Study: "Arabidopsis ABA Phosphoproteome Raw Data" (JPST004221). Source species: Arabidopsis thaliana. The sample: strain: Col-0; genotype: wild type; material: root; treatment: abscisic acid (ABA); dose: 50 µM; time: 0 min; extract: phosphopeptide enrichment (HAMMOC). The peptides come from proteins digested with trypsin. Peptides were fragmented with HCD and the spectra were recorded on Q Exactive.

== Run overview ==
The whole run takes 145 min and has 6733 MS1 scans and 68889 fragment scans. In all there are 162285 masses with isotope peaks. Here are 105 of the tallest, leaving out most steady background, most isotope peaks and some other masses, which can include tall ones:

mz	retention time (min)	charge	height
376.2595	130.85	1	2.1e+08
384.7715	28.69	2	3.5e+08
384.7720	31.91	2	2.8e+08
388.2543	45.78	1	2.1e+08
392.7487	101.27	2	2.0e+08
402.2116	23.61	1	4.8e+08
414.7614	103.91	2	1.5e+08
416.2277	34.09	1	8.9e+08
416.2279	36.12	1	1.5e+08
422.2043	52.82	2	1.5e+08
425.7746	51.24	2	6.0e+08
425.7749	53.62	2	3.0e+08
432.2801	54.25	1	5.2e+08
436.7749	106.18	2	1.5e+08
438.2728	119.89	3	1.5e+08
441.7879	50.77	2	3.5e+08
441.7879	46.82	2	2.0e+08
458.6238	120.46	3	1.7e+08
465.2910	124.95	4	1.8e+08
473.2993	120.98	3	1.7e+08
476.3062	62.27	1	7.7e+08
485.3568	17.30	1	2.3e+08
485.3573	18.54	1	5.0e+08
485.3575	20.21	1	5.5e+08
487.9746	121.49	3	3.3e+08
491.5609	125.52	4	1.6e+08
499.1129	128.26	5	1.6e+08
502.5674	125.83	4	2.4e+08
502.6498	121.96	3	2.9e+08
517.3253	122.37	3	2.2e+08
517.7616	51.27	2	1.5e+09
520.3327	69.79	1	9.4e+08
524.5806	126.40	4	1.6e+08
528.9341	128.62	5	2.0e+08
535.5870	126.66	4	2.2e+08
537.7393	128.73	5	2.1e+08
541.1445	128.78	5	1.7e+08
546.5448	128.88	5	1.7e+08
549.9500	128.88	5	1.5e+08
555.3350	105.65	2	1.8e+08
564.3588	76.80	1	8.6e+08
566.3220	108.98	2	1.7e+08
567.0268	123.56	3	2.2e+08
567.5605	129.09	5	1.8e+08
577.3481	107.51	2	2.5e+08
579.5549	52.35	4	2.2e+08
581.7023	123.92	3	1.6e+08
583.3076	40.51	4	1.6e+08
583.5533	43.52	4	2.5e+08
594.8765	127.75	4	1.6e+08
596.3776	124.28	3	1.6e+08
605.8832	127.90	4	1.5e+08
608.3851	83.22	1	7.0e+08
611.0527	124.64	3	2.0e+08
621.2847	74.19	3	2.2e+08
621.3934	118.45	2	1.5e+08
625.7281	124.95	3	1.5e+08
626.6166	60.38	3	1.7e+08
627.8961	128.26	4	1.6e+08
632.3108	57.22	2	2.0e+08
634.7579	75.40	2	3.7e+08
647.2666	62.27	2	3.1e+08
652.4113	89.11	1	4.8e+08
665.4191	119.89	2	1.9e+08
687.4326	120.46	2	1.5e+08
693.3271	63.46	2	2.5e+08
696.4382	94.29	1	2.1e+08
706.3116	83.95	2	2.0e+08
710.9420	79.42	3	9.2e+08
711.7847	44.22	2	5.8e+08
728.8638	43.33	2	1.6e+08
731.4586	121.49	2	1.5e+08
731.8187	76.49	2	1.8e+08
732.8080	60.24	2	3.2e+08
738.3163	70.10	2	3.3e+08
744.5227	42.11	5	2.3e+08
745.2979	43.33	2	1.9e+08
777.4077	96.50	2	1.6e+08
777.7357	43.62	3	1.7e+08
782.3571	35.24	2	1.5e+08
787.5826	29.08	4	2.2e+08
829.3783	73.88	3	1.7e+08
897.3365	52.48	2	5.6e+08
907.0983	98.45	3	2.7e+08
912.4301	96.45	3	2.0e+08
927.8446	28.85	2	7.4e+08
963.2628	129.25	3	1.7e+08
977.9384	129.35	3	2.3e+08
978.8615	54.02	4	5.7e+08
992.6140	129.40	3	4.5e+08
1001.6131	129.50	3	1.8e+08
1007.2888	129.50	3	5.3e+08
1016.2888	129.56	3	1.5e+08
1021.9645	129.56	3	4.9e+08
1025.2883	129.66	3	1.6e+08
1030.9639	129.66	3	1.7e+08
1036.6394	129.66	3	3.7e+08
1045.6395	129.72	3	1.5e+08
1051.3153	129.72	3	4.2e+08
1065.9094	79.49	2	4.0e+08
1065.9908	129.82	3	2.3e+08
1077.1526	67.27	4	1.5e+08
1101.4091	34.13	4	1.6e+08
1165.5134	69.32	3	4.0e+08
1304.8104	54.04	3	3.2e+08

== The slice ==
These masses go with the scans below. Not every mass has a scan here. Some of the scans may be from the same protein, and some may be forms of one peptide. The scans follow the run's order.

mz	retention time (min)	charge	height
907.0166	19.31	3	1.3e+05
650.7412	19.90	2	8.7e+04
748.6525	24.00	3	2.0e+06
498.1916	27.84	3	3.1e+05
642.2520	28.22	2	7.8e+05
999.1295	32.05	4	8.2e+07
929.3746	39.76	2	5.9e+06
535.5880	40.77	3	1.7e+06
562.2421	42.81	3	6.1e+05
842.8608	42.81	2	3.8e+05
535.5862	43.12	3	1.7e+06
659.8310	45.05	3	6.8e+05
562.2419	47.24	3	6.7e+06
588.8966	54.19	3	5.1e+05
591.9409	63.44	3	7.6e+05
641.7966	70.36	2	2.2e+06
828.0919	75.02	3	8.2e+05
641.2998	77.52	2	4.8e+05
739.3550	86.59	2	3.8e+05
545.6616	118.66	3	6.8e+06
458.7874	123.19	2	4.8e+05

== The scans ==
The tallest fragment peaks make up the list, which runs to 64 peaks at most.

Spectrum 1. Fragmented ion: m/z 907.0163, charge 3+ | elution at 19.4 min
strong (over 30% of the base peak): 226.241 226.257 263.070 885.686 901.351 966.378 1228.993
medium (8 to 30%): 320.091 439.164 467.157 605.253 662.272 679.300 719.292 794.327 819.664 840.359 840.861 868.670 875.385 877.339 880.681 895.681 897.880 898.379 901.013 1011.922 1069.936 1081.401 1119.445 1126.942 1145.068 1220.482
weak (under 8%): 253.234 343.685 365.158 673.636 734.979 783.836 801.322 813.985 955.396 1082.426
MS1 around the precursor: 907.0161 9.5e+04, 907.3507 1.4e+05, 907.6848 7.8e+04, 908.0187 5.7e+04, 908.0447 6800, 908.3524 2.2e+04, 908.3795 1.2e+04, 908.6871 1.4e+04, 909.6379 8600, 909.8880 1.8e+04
Top hit: DM[+15.9949]GFDDNNNNKN[+0.9840]NKDGDDENSSSR [tentative, 45%]; else DM[+15.9949]GFDDNNNNKNN[+0.9840]KDGDDENSSSR [doubtful, 25%]; else DM[+15.9949]GFDDNNN[+0.9840]NKNNKDGDDENSSSR [doubtful, 15%]; else DM[+15.9949]GFDDNNNN[+0.9840]KNNKDGDDENSSSR [doubtful, 10%]
These differ only in where the modification sits.
Peak annotations under the best match: b2 (263.070), b3 (320.091), a4 (439.164), b4 (467.157), y11²⁺ (605.253), y12²⁺ (662.272), y6 (679.300), y14²⁺ (783.836), y7 (794.327), y22³⁺ (819.664), y15²⁺ (840.861), y23³⁺ (868.670), b15²⁺ (877.339), precursor-CH4SO³⁺ (885.686), y16²⁺ (897.880), y16²⁺ iso1 (898.379), precursor-H2O³⁺ (901.013), precursor-NH3³⁺ (901.351), y9 (966.378), y18²⁺ (1011.922), y10 (1081.401), y20²⁺ (1126.942), y22-NH3²⁺ (1220.482), y22²⁺ (1228.993)

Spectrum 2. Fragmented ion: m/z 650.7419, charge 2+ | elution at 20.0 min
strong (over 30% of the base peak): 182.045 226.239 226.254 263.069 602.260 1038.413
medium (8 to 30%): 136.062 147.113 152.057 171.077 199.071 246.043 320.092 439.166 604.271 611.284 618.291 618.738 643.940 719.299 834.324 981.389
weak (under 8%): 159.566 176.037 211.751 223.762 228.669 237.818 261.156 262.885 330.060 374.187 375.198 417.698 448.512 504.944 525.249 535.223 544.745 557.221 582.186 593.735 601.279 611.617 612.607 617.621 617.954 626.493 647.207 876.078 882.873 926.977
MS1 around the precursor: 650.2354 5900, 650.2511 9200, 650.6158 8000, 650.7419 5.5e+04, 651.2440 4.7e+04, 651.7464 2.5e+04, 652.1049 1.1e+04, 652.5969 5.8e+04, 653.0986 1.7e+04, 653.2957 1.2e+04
Top hit: DM[+15.9949]GFDDNN[+0.9840]NNK [tentative, 55%]; else DM[+15.9949]GFDDN[+0.9840]NNNK [doubtful, 35%]
These differ only in where the modification sits.
Peak annotations under the best match: y1 (147.113), b2-CH4SO (199.071), y2 (261.156), b2 (263.069), b3 (320.092), y3 (375.198), b5 (582.186), y5 (604.271), precursor-CH4SO²⁺ (618.738), y6 (719.299), y7 (834.324), y8 (981.389), y9 (1038.413)

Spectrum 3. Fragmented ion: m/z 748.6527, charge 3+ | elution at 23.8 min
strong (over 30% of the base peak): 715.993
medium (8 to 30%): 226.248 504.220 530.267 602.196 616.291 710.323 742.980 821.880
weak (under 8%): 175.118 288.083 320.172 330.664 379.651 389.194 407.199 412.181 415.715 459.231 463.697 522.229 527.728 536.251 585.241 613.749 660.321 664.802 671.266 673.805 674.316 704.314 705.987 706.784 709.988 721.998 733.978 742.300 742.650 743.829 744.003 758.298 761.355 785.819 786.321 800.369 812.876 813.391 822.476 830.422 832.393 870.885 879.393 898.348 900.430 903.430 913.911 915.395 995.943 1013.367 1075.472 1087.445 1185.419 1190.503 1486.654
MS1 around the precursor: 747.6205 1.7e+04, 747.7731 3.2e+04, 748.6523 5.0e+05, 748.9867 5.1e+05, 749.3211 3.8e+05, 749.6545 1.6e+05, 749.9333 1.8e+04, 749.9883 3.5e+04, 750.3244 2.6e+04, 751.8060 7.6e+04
Top hit: unassigned

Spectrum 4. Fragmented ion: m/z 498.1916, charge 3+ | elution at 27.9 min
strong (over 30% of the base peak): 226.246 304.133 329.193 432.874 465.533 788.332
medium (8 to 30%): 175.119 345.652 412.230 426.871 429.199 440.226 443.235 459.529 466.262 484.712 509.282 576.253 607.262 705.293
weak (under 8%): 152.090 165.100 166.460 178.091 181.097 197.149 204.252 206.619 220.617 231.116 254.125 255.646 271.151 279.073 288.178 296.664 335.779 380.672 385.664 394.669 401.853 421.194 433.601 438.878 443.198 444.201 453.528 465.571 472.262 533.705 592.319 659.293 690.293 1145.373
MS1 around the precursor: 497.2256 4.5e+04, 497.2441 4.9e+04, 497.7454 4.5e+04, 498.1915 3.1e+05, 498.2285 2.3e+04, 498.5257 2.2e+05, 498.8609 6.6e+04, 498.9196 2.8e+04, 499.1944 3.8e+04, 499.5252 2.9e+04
Top hit: unknown

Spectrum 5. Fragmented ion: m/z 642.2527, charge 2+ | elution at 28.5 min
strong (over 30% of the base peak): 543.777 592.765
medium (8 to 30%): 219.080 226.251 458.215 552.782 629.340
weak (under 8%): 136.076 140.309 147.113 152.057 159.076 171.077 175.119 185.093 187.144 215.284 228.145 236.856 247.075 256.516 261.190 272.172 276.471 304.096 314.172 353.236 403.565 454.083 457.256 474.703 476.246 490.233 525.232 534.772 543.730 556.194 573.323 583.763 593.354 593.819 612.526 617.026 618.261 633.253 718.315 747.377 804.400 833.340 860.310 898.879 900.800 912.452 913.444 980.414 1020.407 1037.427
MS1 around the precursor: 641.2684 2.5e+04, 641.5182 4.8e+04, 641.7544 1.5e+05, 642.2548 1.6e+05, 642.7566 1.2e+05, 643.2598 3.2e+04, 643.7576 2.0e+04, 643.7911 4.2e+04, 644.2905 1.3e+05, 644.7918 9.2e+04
Top hit: DMGFDDNNNNK [fairly confident, 90%]
Peak annotations: y1 (147.113), a2 (219.080), b2 (247.075), b3 (304.096), precursor-H2O²⁺ (633.253), y6 (718.315), y7 (833.340), y8 (980.414), y9-NH3 (1020.407), y9 (1037.427)

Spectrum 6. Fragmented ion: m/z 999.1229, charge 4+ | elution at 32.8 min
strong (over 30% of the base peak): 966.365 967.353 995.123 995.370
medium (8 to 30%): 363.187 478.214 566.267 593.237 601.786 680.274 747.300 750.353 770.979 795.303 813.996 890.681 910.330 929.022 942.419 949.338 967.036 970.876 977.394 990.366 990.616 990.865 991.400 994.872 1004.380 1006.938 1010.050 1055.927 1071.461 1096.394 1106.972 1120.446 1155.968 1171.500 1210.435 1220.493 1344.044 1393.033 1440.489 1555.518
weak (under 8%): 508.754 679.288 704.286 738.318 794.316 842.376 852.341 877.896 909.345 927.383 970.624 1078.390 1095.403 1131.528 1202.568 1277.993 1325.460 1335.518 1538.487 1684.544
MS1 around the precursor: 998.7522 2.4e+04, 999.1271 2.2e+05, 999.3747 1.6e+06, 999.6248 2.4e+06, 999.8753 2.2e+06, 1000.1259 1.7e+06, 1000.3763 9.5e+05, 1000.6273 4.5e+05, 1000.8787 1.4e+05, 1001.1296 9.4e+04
Top hit: unidentified

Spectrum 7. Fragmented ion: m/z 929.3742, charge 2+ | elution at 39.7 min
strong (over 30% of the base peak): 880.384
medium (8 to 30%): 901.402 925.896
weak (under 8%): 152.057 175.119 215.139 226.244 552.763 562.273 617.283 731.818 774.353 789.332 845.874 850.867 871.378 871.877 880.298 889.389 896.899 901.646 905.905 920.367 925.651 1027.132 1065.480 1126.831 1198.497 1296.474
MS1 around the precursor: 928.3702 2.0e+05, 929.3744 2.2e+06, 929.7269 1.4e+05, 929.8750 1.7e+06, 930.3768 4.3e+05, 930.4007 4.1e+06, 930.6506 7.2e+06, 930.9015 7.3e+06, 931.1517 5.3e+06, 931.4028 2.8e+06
Top hit: S[+79.9663]LDNDESSRPDWSNR [confident, 99%]
Peak annotations: y1 (175.119), y9²⁺ (552.763), y4 (562.273), y10²⁺ (617.283), y12²⁺ (731.818), y6 (774.353), y13²⁺ (789.332), y14²⁺ (845.874), precursor-H3PO4²⁺ (880.384), precursor-H2O²⁺ (920.367), b11-H3PO4 (1198.497), b11 (1296.474)

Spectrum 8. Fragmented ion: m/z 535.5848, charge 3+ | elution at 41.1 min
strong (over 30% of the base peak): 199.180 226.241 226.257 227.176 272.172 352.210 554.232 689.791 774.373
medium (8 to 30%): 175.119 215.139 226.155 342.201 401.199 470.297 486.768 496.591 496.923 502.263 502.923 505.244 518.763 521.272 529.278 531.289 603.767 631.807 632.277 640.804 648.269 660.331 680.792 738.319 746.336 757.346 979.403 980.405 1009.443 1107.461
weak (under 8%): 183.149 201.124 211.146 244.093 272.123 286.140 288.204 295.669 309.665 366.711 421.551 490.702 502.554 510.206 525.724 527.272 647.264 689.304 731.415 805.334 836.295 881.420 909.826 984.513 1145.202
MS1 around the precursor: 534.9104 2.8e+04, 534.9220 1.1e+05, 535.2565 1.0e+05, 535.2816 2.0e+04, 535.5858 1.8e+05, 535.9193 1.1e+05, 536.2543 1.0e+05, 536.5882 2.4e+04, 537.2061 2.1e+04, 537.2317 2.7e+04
Top hit: LLDGVGASSSAHGT[+79.9663]PR [confident, 98%]
Peak annotations: y1 (175.119), a2 (199.180), b2 (227.176), DGV internal (272.123), y2 (272.172), LDG internal (286.140), b3 (342.201), precursor-H3PO4³⁺ (502.923), y11-H3PO4²⁺ (505.244), y4 (510.206), y10²⁺ (525.724), y11²⁺ (554.232), y12²⁺ (603.767), y13²⁺ (632.277), y14-H3PO4²⁺ (640.804), y5 (647.264), y14-H2O²⁺ (680.792), y14²⁺ (689.791), y15²⁺ (746.336), y7 (805.334), y9-H3PO4 (881.420), y9 (979.403), y9 iso1 (980.405), y11 (1107.461)

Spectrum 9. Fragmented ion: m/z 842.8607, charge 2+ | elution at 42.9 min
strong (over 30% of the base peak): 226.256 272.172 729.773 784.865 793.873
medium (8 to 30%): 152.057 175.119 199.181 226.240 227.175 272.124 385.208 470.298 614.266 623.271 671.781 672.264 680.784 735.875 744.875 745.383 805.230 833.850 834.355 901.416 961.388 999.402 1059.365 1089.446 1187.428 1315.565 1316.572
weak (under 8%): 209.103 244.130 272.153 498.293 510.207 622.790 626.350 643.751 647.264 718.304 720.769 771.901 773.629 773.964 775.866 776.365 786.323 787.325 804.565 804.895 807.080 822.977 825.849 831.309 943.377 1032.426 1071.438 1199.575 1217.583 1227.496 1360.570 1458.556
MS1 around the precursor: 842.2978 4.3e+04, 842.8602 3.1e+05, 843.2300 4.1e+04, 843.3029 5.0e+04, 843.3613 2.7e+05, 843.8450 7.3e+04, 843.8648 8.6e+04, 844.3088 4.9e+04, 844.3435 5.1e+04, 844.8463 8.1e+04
Compared with scan 8, the neutral mass is about 79.97 Da heavier. The peaks in common include that scan's b2, y1, y2, y4 and y5. Moved by the same mass, divided by the ion's charge: scan 8's y9 to 1059.365, y11 to 1187.428, y12²⁺ to 643.751, y13²⁺ to 672.264, y14²⁺ to 729.773.
Top hit: LLDGVGASSS[+79.9663]AHGT[+79.9663]PR [fairly confident, 85%]; else LLDGVGASS[+79.9663]SAHGT[+79.9663]PR [doubtful, 10%]; else LLDGVGAS[+79.9663]SSAHGT[+79.9663]PR [doubtful, 5%]
These differ only in where the modification sits.
Peak annotations under the best match: y1 (175.119), a2 (199.181), AH internal (209.103), b2 (227.175), DGV internal (272.124), y2 (272.172), LDGV internal (385.208), a5 (470.298), b5 (498.293), y4 (510.207), y13-H3PO4²⁺ (623.271), b7 (626.350), y12²⁺ (643.751), y5 (647.264), y13²⁺ (672.264), y14-H3PO4²⁺ (680.784), y6 (718.304), y14-H2O²⁺ (720.769), y14²⁺ (729.773), y15²⁺ (786.323), y7-H3PO4 (787.325), precursor-H3PO4²⁺ (793.873), precursor-H2O²⁺ (833.850), precursor-NH3²⁺ (834.355), y9-H3PO4 (961.388), y10-H3PO4 (1032.426), y9 (1059.365), y11-H3PO4 (1089.446), y11 (1187.428), b14-H3PO4 (1315.565), b14-H3PO4 iso1 (1316.572), y14-H3PO4 (1360.570), y14 (1458.556)

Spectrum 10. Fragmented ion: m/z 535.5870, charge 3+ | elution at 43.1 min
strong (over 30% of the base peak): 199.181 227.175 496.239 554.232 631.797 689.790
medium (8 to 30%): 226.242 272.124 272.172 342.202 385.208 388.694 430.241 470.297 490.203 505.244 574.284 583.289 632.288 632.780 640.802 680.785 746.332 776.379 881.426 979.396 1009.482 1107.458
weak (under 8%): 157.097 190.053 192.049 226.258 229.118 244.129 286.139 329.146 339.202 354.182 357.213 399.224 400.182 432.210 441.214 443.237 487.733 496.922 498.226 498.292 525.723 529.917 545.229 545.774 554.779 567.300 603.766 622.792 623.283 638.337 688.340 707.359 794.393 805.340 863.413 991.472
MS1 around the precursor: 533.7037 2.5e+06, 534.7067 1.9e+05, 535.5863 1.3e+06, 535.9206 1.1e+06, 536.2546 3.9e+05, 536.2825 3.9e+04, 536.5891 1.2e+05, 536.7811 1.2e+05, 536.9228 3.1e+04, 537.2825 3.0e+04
Same precursor as scan 8, but 2 min later. A modification may sit on another residue here, which would move the fragments between the two sites. Shared peaks include that scan's y7, y9, y10²⁺, y11, y11²⁺, y12²⁺, y14²⁺ and y15²⁺.
Top hit: LLDGVGASSS[+79.9663]AHGTPR [confident, 98%]
Peak annotations: GV internal (157.097), a2 (199.181), b2 (227.175), LD internal (229.118), DGV internal (272.124), y2 (272.172), LDG internal (286.139), DGVG internal (329.146), b3 (342.202), y7-H3PO4²⁺ (354.182), LDGV internal (385.208), b4 (399.224), y4 (430.241), y9-H3PO4²⁺ (441.214), a5 (470.297), y9²⁺ (490.203), b5 (498.292), y11-H3PO4²⁺ (505.244), y10²⁺ (525.723), y11-H2O²⁺ (545.229), y11²⁺ (554.232), y12-H3PO4²⁺ (554.779), y5 (567.300), y13-H3PO4²⁺ (583.289), y12²⁺ (603.766), y6 (638.337), y14-H3PO4²⁺ (640.802), y14-H2O²⁺ (680.785), y14²⁺ (689.790), y7-H3PO4 (707.359), y15²⁺ (746.332), y8-H3PO4 (794.393), y7 (805.340), y9-H3PO4 (881.426), y9 (979.396), y11-H3PO4 (1009.482), y11 (1107.458)

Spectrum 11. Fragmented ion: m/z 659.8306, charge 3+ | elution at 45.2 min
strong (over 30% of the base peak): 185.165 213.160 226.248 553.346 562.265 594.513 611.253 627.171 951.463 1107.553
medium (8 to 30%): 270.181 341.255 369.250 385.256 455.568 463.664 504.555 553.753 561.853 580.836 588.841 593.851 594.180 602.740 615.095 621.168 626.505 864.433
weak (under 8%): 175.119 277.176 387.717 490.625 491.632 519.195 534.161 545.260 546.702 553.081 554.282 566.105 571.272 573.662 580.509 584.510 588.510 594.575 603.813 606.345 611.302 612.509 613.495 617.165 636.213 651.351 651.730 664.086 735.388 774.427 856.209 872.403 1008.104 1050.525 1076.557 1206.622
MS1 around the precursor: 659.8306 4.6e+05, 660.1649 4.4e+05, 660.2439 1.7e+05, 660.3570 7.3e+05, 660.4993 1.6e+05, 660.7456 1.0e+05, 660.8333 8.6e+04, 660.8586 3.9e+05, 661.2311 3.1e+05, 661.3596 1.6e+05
Top hit: unknown

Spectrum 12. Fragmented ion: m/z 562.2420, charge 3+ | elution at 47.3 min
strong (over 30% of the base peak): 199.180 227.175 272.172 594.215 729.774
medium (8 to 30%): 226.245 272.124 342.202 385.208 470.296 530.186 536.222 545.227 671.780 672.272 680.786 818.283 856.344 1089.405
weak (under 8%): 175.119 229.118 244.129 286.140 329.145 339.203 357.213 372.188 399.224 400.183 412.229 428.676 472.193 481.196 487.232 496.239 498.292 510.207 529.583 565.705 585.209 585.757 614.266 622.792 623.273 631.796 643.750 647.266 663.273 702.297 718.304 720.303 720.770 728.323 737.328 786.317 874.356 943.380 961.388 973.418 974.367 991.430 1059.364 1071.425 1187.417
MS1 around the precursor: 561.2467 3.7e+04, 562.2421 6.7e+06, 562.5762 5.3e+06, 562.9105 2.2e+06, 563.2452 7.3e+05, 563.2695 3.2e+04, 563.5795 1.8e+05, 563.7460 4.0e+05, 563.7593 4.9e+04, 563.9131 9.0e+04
Top hit: LLDGVGASS[+79.9663]SAHGT[+79.9663]PR [doubtful, 35%]; else LLDGVGASSS[+79.9663]AHGT[+79.9663]PR [doubtful, 35%]; else LLDGVGAS[+79.9663]SSAHGT[+79.9663]PR [doubtful, 25%]
These differ only in where the modification sits.
Peak annotations under the best match: y1 (175.119), a2 (199.180), b2 (227.175), LD internal (229.118), DGV internal (272.124), y2 (272.172), LDG internal (286.140), DGVG internal (329.145), b3 (342.202), LDGV internal (385.208), b4 (399.224), y4-H3PO4 (412.229), a5 (470.296), y9-H3PO4²⁺ (481.196), b5 (498.292), y4 (510.207), precursor-H3PO4³⁺ (529.583), y9²⁺ (530.186), y11-H3PO4²⁺ (545.227), y10²⁺ (565.705), y11-H2O²⁺ (585.209), y11²⁺ (594.215), y13-H3PO4²⁺ (623.273), y12²⁺ (643.750), y5 (647.266), y14-H3PO4²⁺ (680.786), y6 (718.304), y14-H2O²⁺ (720.770), y14²⁺ (729.774), y15-H3PO4²⁺ (737.328), y15²⁺ (786.317), y8-H3PO4 (874.356), y9-H3PO4 (961.388), y9 (1059.364), y11 (1187.417)

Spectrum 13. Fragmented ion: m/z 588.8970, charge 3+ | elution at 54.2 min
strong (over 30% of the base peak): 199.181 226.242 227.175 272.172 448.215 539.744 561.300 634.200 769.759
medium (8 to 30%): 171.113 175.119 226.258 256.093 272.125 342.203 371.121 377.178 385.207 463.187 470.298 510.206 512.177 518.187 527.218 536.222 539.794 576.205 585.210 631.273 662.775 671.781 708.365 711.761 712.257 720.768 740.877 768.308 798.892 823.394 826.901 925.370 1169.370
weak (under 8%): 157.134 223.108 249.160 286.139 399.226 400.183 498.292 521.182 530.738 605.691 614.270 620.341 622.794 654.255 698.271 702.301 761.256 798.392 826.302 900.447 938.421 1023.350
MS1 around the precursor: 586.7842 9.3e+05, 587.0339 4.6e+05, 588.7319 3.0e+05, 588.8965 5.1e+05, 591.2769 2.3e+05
Top hit: LLDGVGAS[+79.9663]SS[+79.9663]AHGT[+79.9663]PR [doubtful, 35%]; else LLDGVGASS[+79.9663]S[+79.9663]AHGT[+79.9663]PR [doubtful, 35%]; else LLDGVGAS[+79.9663]S[+79.9663]SAHGT[+79.9663]PR [doubtful, 25%]
These differ only in where the modification sits.
Peak annotations under the best match: y1 (175.119), a2 (199.181), b2 (227.175), DGV internal (272.125), y2 (272.172), LDG internal (286.139), b3 (342.203), LDGV internal (385.207), b4 (399.226), a5 (470.298), b5 (498.292), y4 (510.206), y9-H3PO4²⁺ (521.182), y11-H3PO4²⁺ (585.210), y10²⁺ (605.691), y11²⁺ (634.200), b14-H3PO4²⁺ (698.271), y14-H3PO4²⁺ (720.768), y14²⁺ (769.759), y15²⁺ (826.302)

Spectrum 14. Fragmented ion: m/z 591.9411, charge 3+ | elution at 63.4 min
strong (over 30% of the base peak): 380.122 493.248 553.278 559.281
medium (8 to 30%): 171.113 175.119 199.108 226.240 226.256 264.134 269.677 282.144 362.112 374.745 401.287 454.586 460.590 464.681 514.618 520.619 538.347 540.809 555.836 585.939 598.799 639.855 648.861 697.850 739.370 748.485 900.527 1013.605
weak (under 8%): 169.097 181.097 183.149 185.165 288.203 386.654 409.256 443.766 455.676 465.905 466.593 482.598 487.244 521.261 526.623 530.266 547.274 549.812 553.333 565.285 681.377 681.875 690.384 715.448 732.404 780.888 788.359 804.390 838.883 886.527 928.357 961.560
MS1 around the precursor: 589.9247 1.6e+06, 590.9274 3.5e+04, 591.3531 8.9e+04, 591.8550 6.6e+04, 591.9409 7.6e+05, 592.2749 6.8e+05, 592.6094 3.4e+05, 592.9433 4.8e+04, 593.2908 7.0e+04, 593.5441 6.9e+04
Top hit: no confident match

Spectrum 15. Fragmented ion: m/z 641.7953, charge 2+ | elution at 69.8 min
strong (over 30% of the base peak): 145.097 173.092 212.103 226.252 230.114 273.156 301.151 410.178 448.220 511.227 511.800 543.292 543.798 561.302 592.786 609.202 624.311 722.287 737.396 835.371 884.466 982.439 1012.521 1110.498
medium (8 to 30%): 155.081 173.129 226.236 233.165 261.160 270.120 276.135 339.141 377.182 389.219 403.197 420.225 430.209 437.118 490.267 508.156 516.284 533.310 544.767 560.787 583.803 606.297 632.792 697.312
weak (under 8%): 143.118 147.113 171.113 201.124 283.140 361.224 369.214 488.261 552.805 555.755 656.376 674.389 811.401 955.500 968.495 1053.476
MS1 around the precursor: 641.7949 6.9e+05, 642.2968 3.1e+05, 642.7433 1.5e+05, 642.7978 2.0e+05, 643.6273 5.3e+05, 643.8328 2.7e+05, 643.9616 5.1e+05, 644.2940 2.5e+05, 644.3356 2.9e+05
Top hit: no confident match

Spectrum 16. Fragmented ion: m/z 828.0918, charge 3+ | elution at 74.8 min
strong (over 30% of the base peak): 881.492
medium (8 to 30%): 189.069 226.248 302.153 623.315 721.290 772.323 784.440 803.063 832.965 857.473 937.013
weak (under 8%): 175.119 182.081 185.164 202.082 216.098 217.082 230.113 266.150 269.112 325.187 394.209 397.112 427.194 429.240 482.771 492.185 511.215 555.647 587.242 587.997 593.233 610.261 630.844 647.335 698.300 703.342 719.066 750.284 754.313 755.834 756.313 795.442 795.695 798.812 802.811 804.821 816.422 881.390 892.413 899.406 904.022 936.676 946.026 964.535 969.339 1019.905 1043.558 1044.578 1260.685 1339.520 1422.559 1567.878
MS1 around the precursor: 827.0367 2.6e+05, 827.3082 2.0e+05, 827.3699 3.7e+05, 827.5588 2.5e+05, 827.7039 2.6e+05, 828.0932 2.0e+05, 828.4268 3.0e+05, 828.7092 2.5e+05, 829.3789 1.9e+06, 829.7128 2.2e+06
Top hit: TQS[+79.9663]PVQPPPPLPAQPHSAAGGVIR [fairly confident, 85%]; else something unlisted [doubtful, 15%]
Peak annotations: y1 (175.119), b2 (230.113), PVQ internal (325.187), PAQP internal (394.209), b3 (397.112), y10²⁺ (482.771), QS[+79.9663]PV internal (492.185), b5 (593.233), b6-H3PO4 (623.315), y13²⁺ (630.844), b6 (721.290), y16²⁺ (784.440), y17²⁺ (832.965), y18²⁺ (881.492), y19-NH3²⁺ (937.013), y10 (964.535), y13 (1260.685), y16 (1567.878)

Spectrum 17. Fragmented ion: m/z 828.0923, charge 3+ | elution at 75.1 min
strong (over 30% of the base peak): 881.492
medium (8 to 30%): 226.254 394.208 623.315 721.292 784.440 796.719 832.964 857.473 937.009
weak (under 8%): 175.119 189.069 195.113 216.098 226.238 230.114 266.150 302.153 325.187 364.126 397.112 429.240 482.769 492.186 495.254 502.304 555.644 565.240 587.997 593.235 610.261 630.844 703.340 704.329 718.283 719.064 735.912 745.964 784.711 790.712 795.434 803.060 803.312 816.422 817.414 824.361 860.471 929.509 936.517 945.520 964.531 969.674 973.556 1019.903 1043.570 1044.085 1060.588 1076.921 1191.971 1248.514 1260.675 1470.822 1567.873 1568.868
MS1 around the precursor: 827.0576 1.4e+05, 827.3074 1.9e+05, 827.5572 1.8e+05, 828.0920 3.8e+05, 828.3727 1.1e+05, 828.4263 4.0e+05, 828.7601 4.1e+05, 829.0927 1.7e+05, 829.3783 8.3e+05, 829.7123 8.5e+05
The same precursor as scan 16 and at about the same time. Recurring here: scan 16's y10, y10²⁺, y13, y13²⁺, y16, y16²⁺, y17²⁺ and y18²⁺.
Top hit: TQS[+79.9663]PVQPPPPLPAQPHSAAGGVIR [fairly confident, 85%]; else something unlisted [doubtful, 15%]
Peak annotations: y1 (175.119), PP internal (195.113), b2 (230.114), PVQ internal (325.187), S[+79.9663]PV internal (364.126), PAQP internal (394.208), b3 (397.112), y10²⁺ (482.769), QS[+79.9663]PV internal (492.186), b5-H3PO4 (495.254), PPPPL internal (502.304), a5 (565.240), b5 (593.235), b6-H3PO4 (623.315), y13²⁺ (630.844), b6 (721.292), y15²⁺ (735.912), y16²⁺ (784.440), precursor-H3PO4³⁺ (795.434), b8-H3PO4 (817.414), y17²⁺ (832.964), y18²⁺ (881.492), y19-H2O²⁺ (936.517), y19-NH3²⁺ (937.009), y19²⁺ (945.520), y10 (964.531), y13 (1260.675), y15 (1470.822), y16 (1567.873), y16 iso1 (1568.868)

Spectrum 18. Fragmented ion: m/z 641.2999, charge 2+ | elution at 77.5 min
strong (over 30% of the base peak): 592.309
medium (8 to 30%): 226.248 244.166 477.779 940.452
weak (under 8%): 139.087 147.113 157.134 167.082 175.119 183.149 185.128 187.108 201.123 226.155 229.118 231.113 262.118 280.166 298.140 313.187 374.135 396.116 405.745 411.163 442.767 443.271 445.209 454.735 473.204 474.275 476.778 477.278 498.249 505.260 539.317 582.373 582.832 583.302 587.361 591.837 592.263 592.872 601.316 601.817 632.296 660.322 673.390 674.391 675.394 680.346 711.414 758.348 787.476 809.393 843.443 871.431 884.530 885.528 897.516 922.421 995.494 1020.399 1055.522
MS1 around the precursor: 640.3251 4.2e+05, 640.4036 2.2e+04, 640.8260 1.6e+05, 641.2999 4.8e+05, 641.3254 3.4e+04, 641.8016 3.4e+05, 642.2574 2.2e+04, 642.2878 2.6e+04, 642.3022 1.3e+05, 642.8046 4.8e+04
Top hit: [-17.0265]-QFDVERLS[+79.9663]PK [confident, 99%]
Peak annotations: y1 (147.113), VE-CO internal (201.123), y2-H2O (226.155), VE internal (229.118), a2 (231.113), y2 (244.166), y3-H3PO4 (313.187), b3 (374.135), y7-H3PO4²⁺ (405.745), y3 (411.163), a4 (445.209), y7²⁺ (454.735), b4 (473.204), y5-H3PO4 (582.373), precursor-H3PO4²⁺ (592.309), precursor-H2O²⁺ (632.296), y5 (680.346), y6-H3PO4 (711.414), b6 (758.348), y6 (809.393), b7 (871.431), b8-H3PO4 (940.452)

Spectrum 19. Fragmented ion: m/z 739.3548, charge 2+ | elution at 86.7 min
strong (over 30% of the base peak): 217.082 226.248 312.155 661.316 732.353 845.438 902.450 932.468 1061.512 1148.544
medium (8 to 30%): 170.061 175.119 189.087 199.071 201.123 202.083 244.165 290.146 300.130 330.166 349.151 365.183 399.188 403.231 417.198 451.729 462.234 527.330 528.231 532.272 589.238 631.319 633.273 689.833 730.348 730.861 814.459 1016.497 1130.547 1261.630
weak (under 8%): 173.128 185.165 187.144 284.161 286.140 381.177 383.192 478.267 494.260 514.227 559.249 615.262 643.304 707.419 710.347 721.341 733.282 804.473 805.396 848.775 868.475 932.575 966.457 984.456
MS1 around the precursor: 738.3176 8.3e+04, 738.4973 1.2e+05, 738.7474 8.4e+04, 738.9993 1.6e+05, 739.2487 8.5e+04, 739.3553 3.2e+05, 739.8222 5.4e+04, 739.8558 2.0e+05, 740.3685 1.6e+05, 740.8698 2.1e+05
Top hit: DTLSESLAEEIDR [confident, 99%]
Peak annotations: LS-CO internal (173.128), y1 (175.119), a2 (189.087), b2-H2O (199.071), LS internal (201.123), b2 (217.082), y2 (290.146), b3-H2O (312.155), b3 (330.166), b4-H2O (399.188), y3 (403.231), b4 (417.198), b5-H2O (528.231), y4 (532.272), b6-H2O (615.262), y11²⁺ (631.319), b6 (633.273), y5-H2O (643.304), y5 (661.316), precursor-H2O²⁺ (730.348), y6 (732.353), y7 (845.438), y8 (932.468), y9 (1061.512), y10 (1148.544), y11 (1261.630)

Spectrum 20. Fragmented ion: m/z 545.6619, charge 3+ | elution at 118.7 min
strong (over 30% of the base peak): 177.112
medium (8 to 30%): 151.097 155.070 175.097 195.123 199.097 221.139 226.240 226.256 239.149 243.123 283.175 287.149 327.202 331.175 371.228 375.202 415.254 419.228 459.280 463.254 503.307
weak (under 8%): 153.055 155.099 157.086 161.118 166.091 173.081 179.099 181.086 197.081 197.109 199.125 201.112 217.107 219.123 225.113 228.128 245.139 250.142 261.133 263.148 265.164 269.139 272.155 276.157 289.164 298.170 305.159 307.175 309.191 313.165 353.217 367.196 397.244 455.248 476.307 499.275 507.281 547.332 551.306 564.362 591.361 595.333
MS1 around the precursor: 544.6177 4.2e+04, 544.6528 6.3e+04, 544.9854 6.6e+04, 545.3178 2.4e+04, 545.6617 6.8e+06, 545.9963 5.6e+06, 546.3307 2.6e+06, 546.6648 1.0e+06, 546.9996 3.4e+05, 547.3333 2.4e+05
Top hit: unknown

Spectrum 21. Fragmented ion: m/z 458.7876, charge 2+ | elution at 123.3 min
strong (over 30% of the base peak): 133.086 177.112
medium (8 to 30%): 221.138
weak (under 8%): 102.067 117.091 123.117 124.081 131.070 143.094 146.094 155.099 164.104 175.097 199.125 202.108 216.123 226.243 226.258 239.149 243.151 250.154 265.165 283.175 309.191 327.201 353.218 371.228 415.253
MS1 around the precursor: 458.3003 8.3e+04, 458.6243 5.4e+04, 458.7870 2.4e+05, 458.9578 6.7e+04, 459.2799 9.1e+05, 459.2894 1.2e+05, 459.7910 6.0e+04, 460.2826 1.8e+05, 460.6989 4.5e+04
Top hit: no peptide assigned

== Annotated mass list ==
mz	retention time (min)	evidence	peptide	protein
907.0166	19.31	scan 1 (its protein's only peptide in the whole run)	DM[+15.9949]GFDDNNNNKN[+0.9840]NKDGDDENSSSR (site uncertain)	GDI1 (rests on one peptide)
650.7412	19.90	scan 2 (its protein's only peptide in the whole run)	DM[+15.9949]GFDDNN[+0.9840]NNK (site uncertain)	GDI1 (rests on one peptide)
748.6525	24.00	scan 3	unassigned	-
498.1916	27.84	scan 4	unassigned	-
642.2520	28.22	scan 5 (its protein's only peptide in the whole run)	DMGFDDNNNNK	GDI1 (rests on one peptide)
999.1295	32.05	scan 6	unassigned	-
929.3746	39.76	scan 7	S[+79.9663]LDNDESSRPDWSNR	Transcriptional regulator family protein (F4HZY1)
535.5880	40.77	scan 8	LLDGVGASSSAHGT[+79.9663]PR	Transcriptional regulator family protein (F4HZY1)
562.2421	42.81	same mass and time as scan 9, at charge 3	LLDGVGASSS[+79.9663]AHGT[+79.9663]PR (site uncertain)	Transcriptional regulator family protein (F4HZY1)
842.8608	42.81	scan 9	LLDGVGASSS[+79.9663]AHGT[+79.9663]PR (site uncertain)	Transcriptional regulator family protein (F4HZY1)
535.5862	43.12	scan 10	LLDGVGASSS[+79.9663]AHGTPR	Transcriptional regulator family protein (F4HZY1)
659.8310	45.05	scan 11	unassigned	-
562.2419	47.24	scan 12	LLDGVGASS[+79.9663]SAHGT[+79.9663]PR (site uncertain)	Transcriptional regulator family protein (F4HZY1)
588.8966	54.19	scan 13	LLDGVGAS[+79.9663]SS[+79.9663]AHGT[+79.9663]PR (site uncertain)	Transcriptional regulator family protein (F4HZY1)
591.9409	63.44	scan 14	unassigned	-
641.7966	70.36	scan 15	unassigned	-
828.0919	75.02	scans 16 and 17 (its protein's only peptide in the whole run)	TQS[+79.9663]PVQPPPPLPAQPHSAAGGVIR	FGT1 (rests on one peptide)
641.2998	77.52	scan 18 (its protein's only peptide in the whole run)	[-17.0265]-QFDVERLS[+79.9663]PK	hypothetical protein (A0A5S9XP21) (rests on one peptide)
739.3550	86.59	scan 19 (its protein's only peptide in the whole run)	DTLSESLAEEIDR	SOT12 (rests on one peptide)
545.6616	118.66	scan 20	unassigned	-
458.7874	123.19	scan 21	unassigned	-

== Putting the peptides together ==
- Scans 1, 2 and 5: 2 peptides of Rho GDP-dissociation inhibitor 1 (GDI1, Q9SFC6). These scans cover residues 9-32 of its 240 residues.
- Scans 7, 8, 9, 10, 12 and 13: 2 peptides of Transcriptional regulator family protein (At1g29220, F4HZY1). These scans cover residues 74-104 of its 363 residues.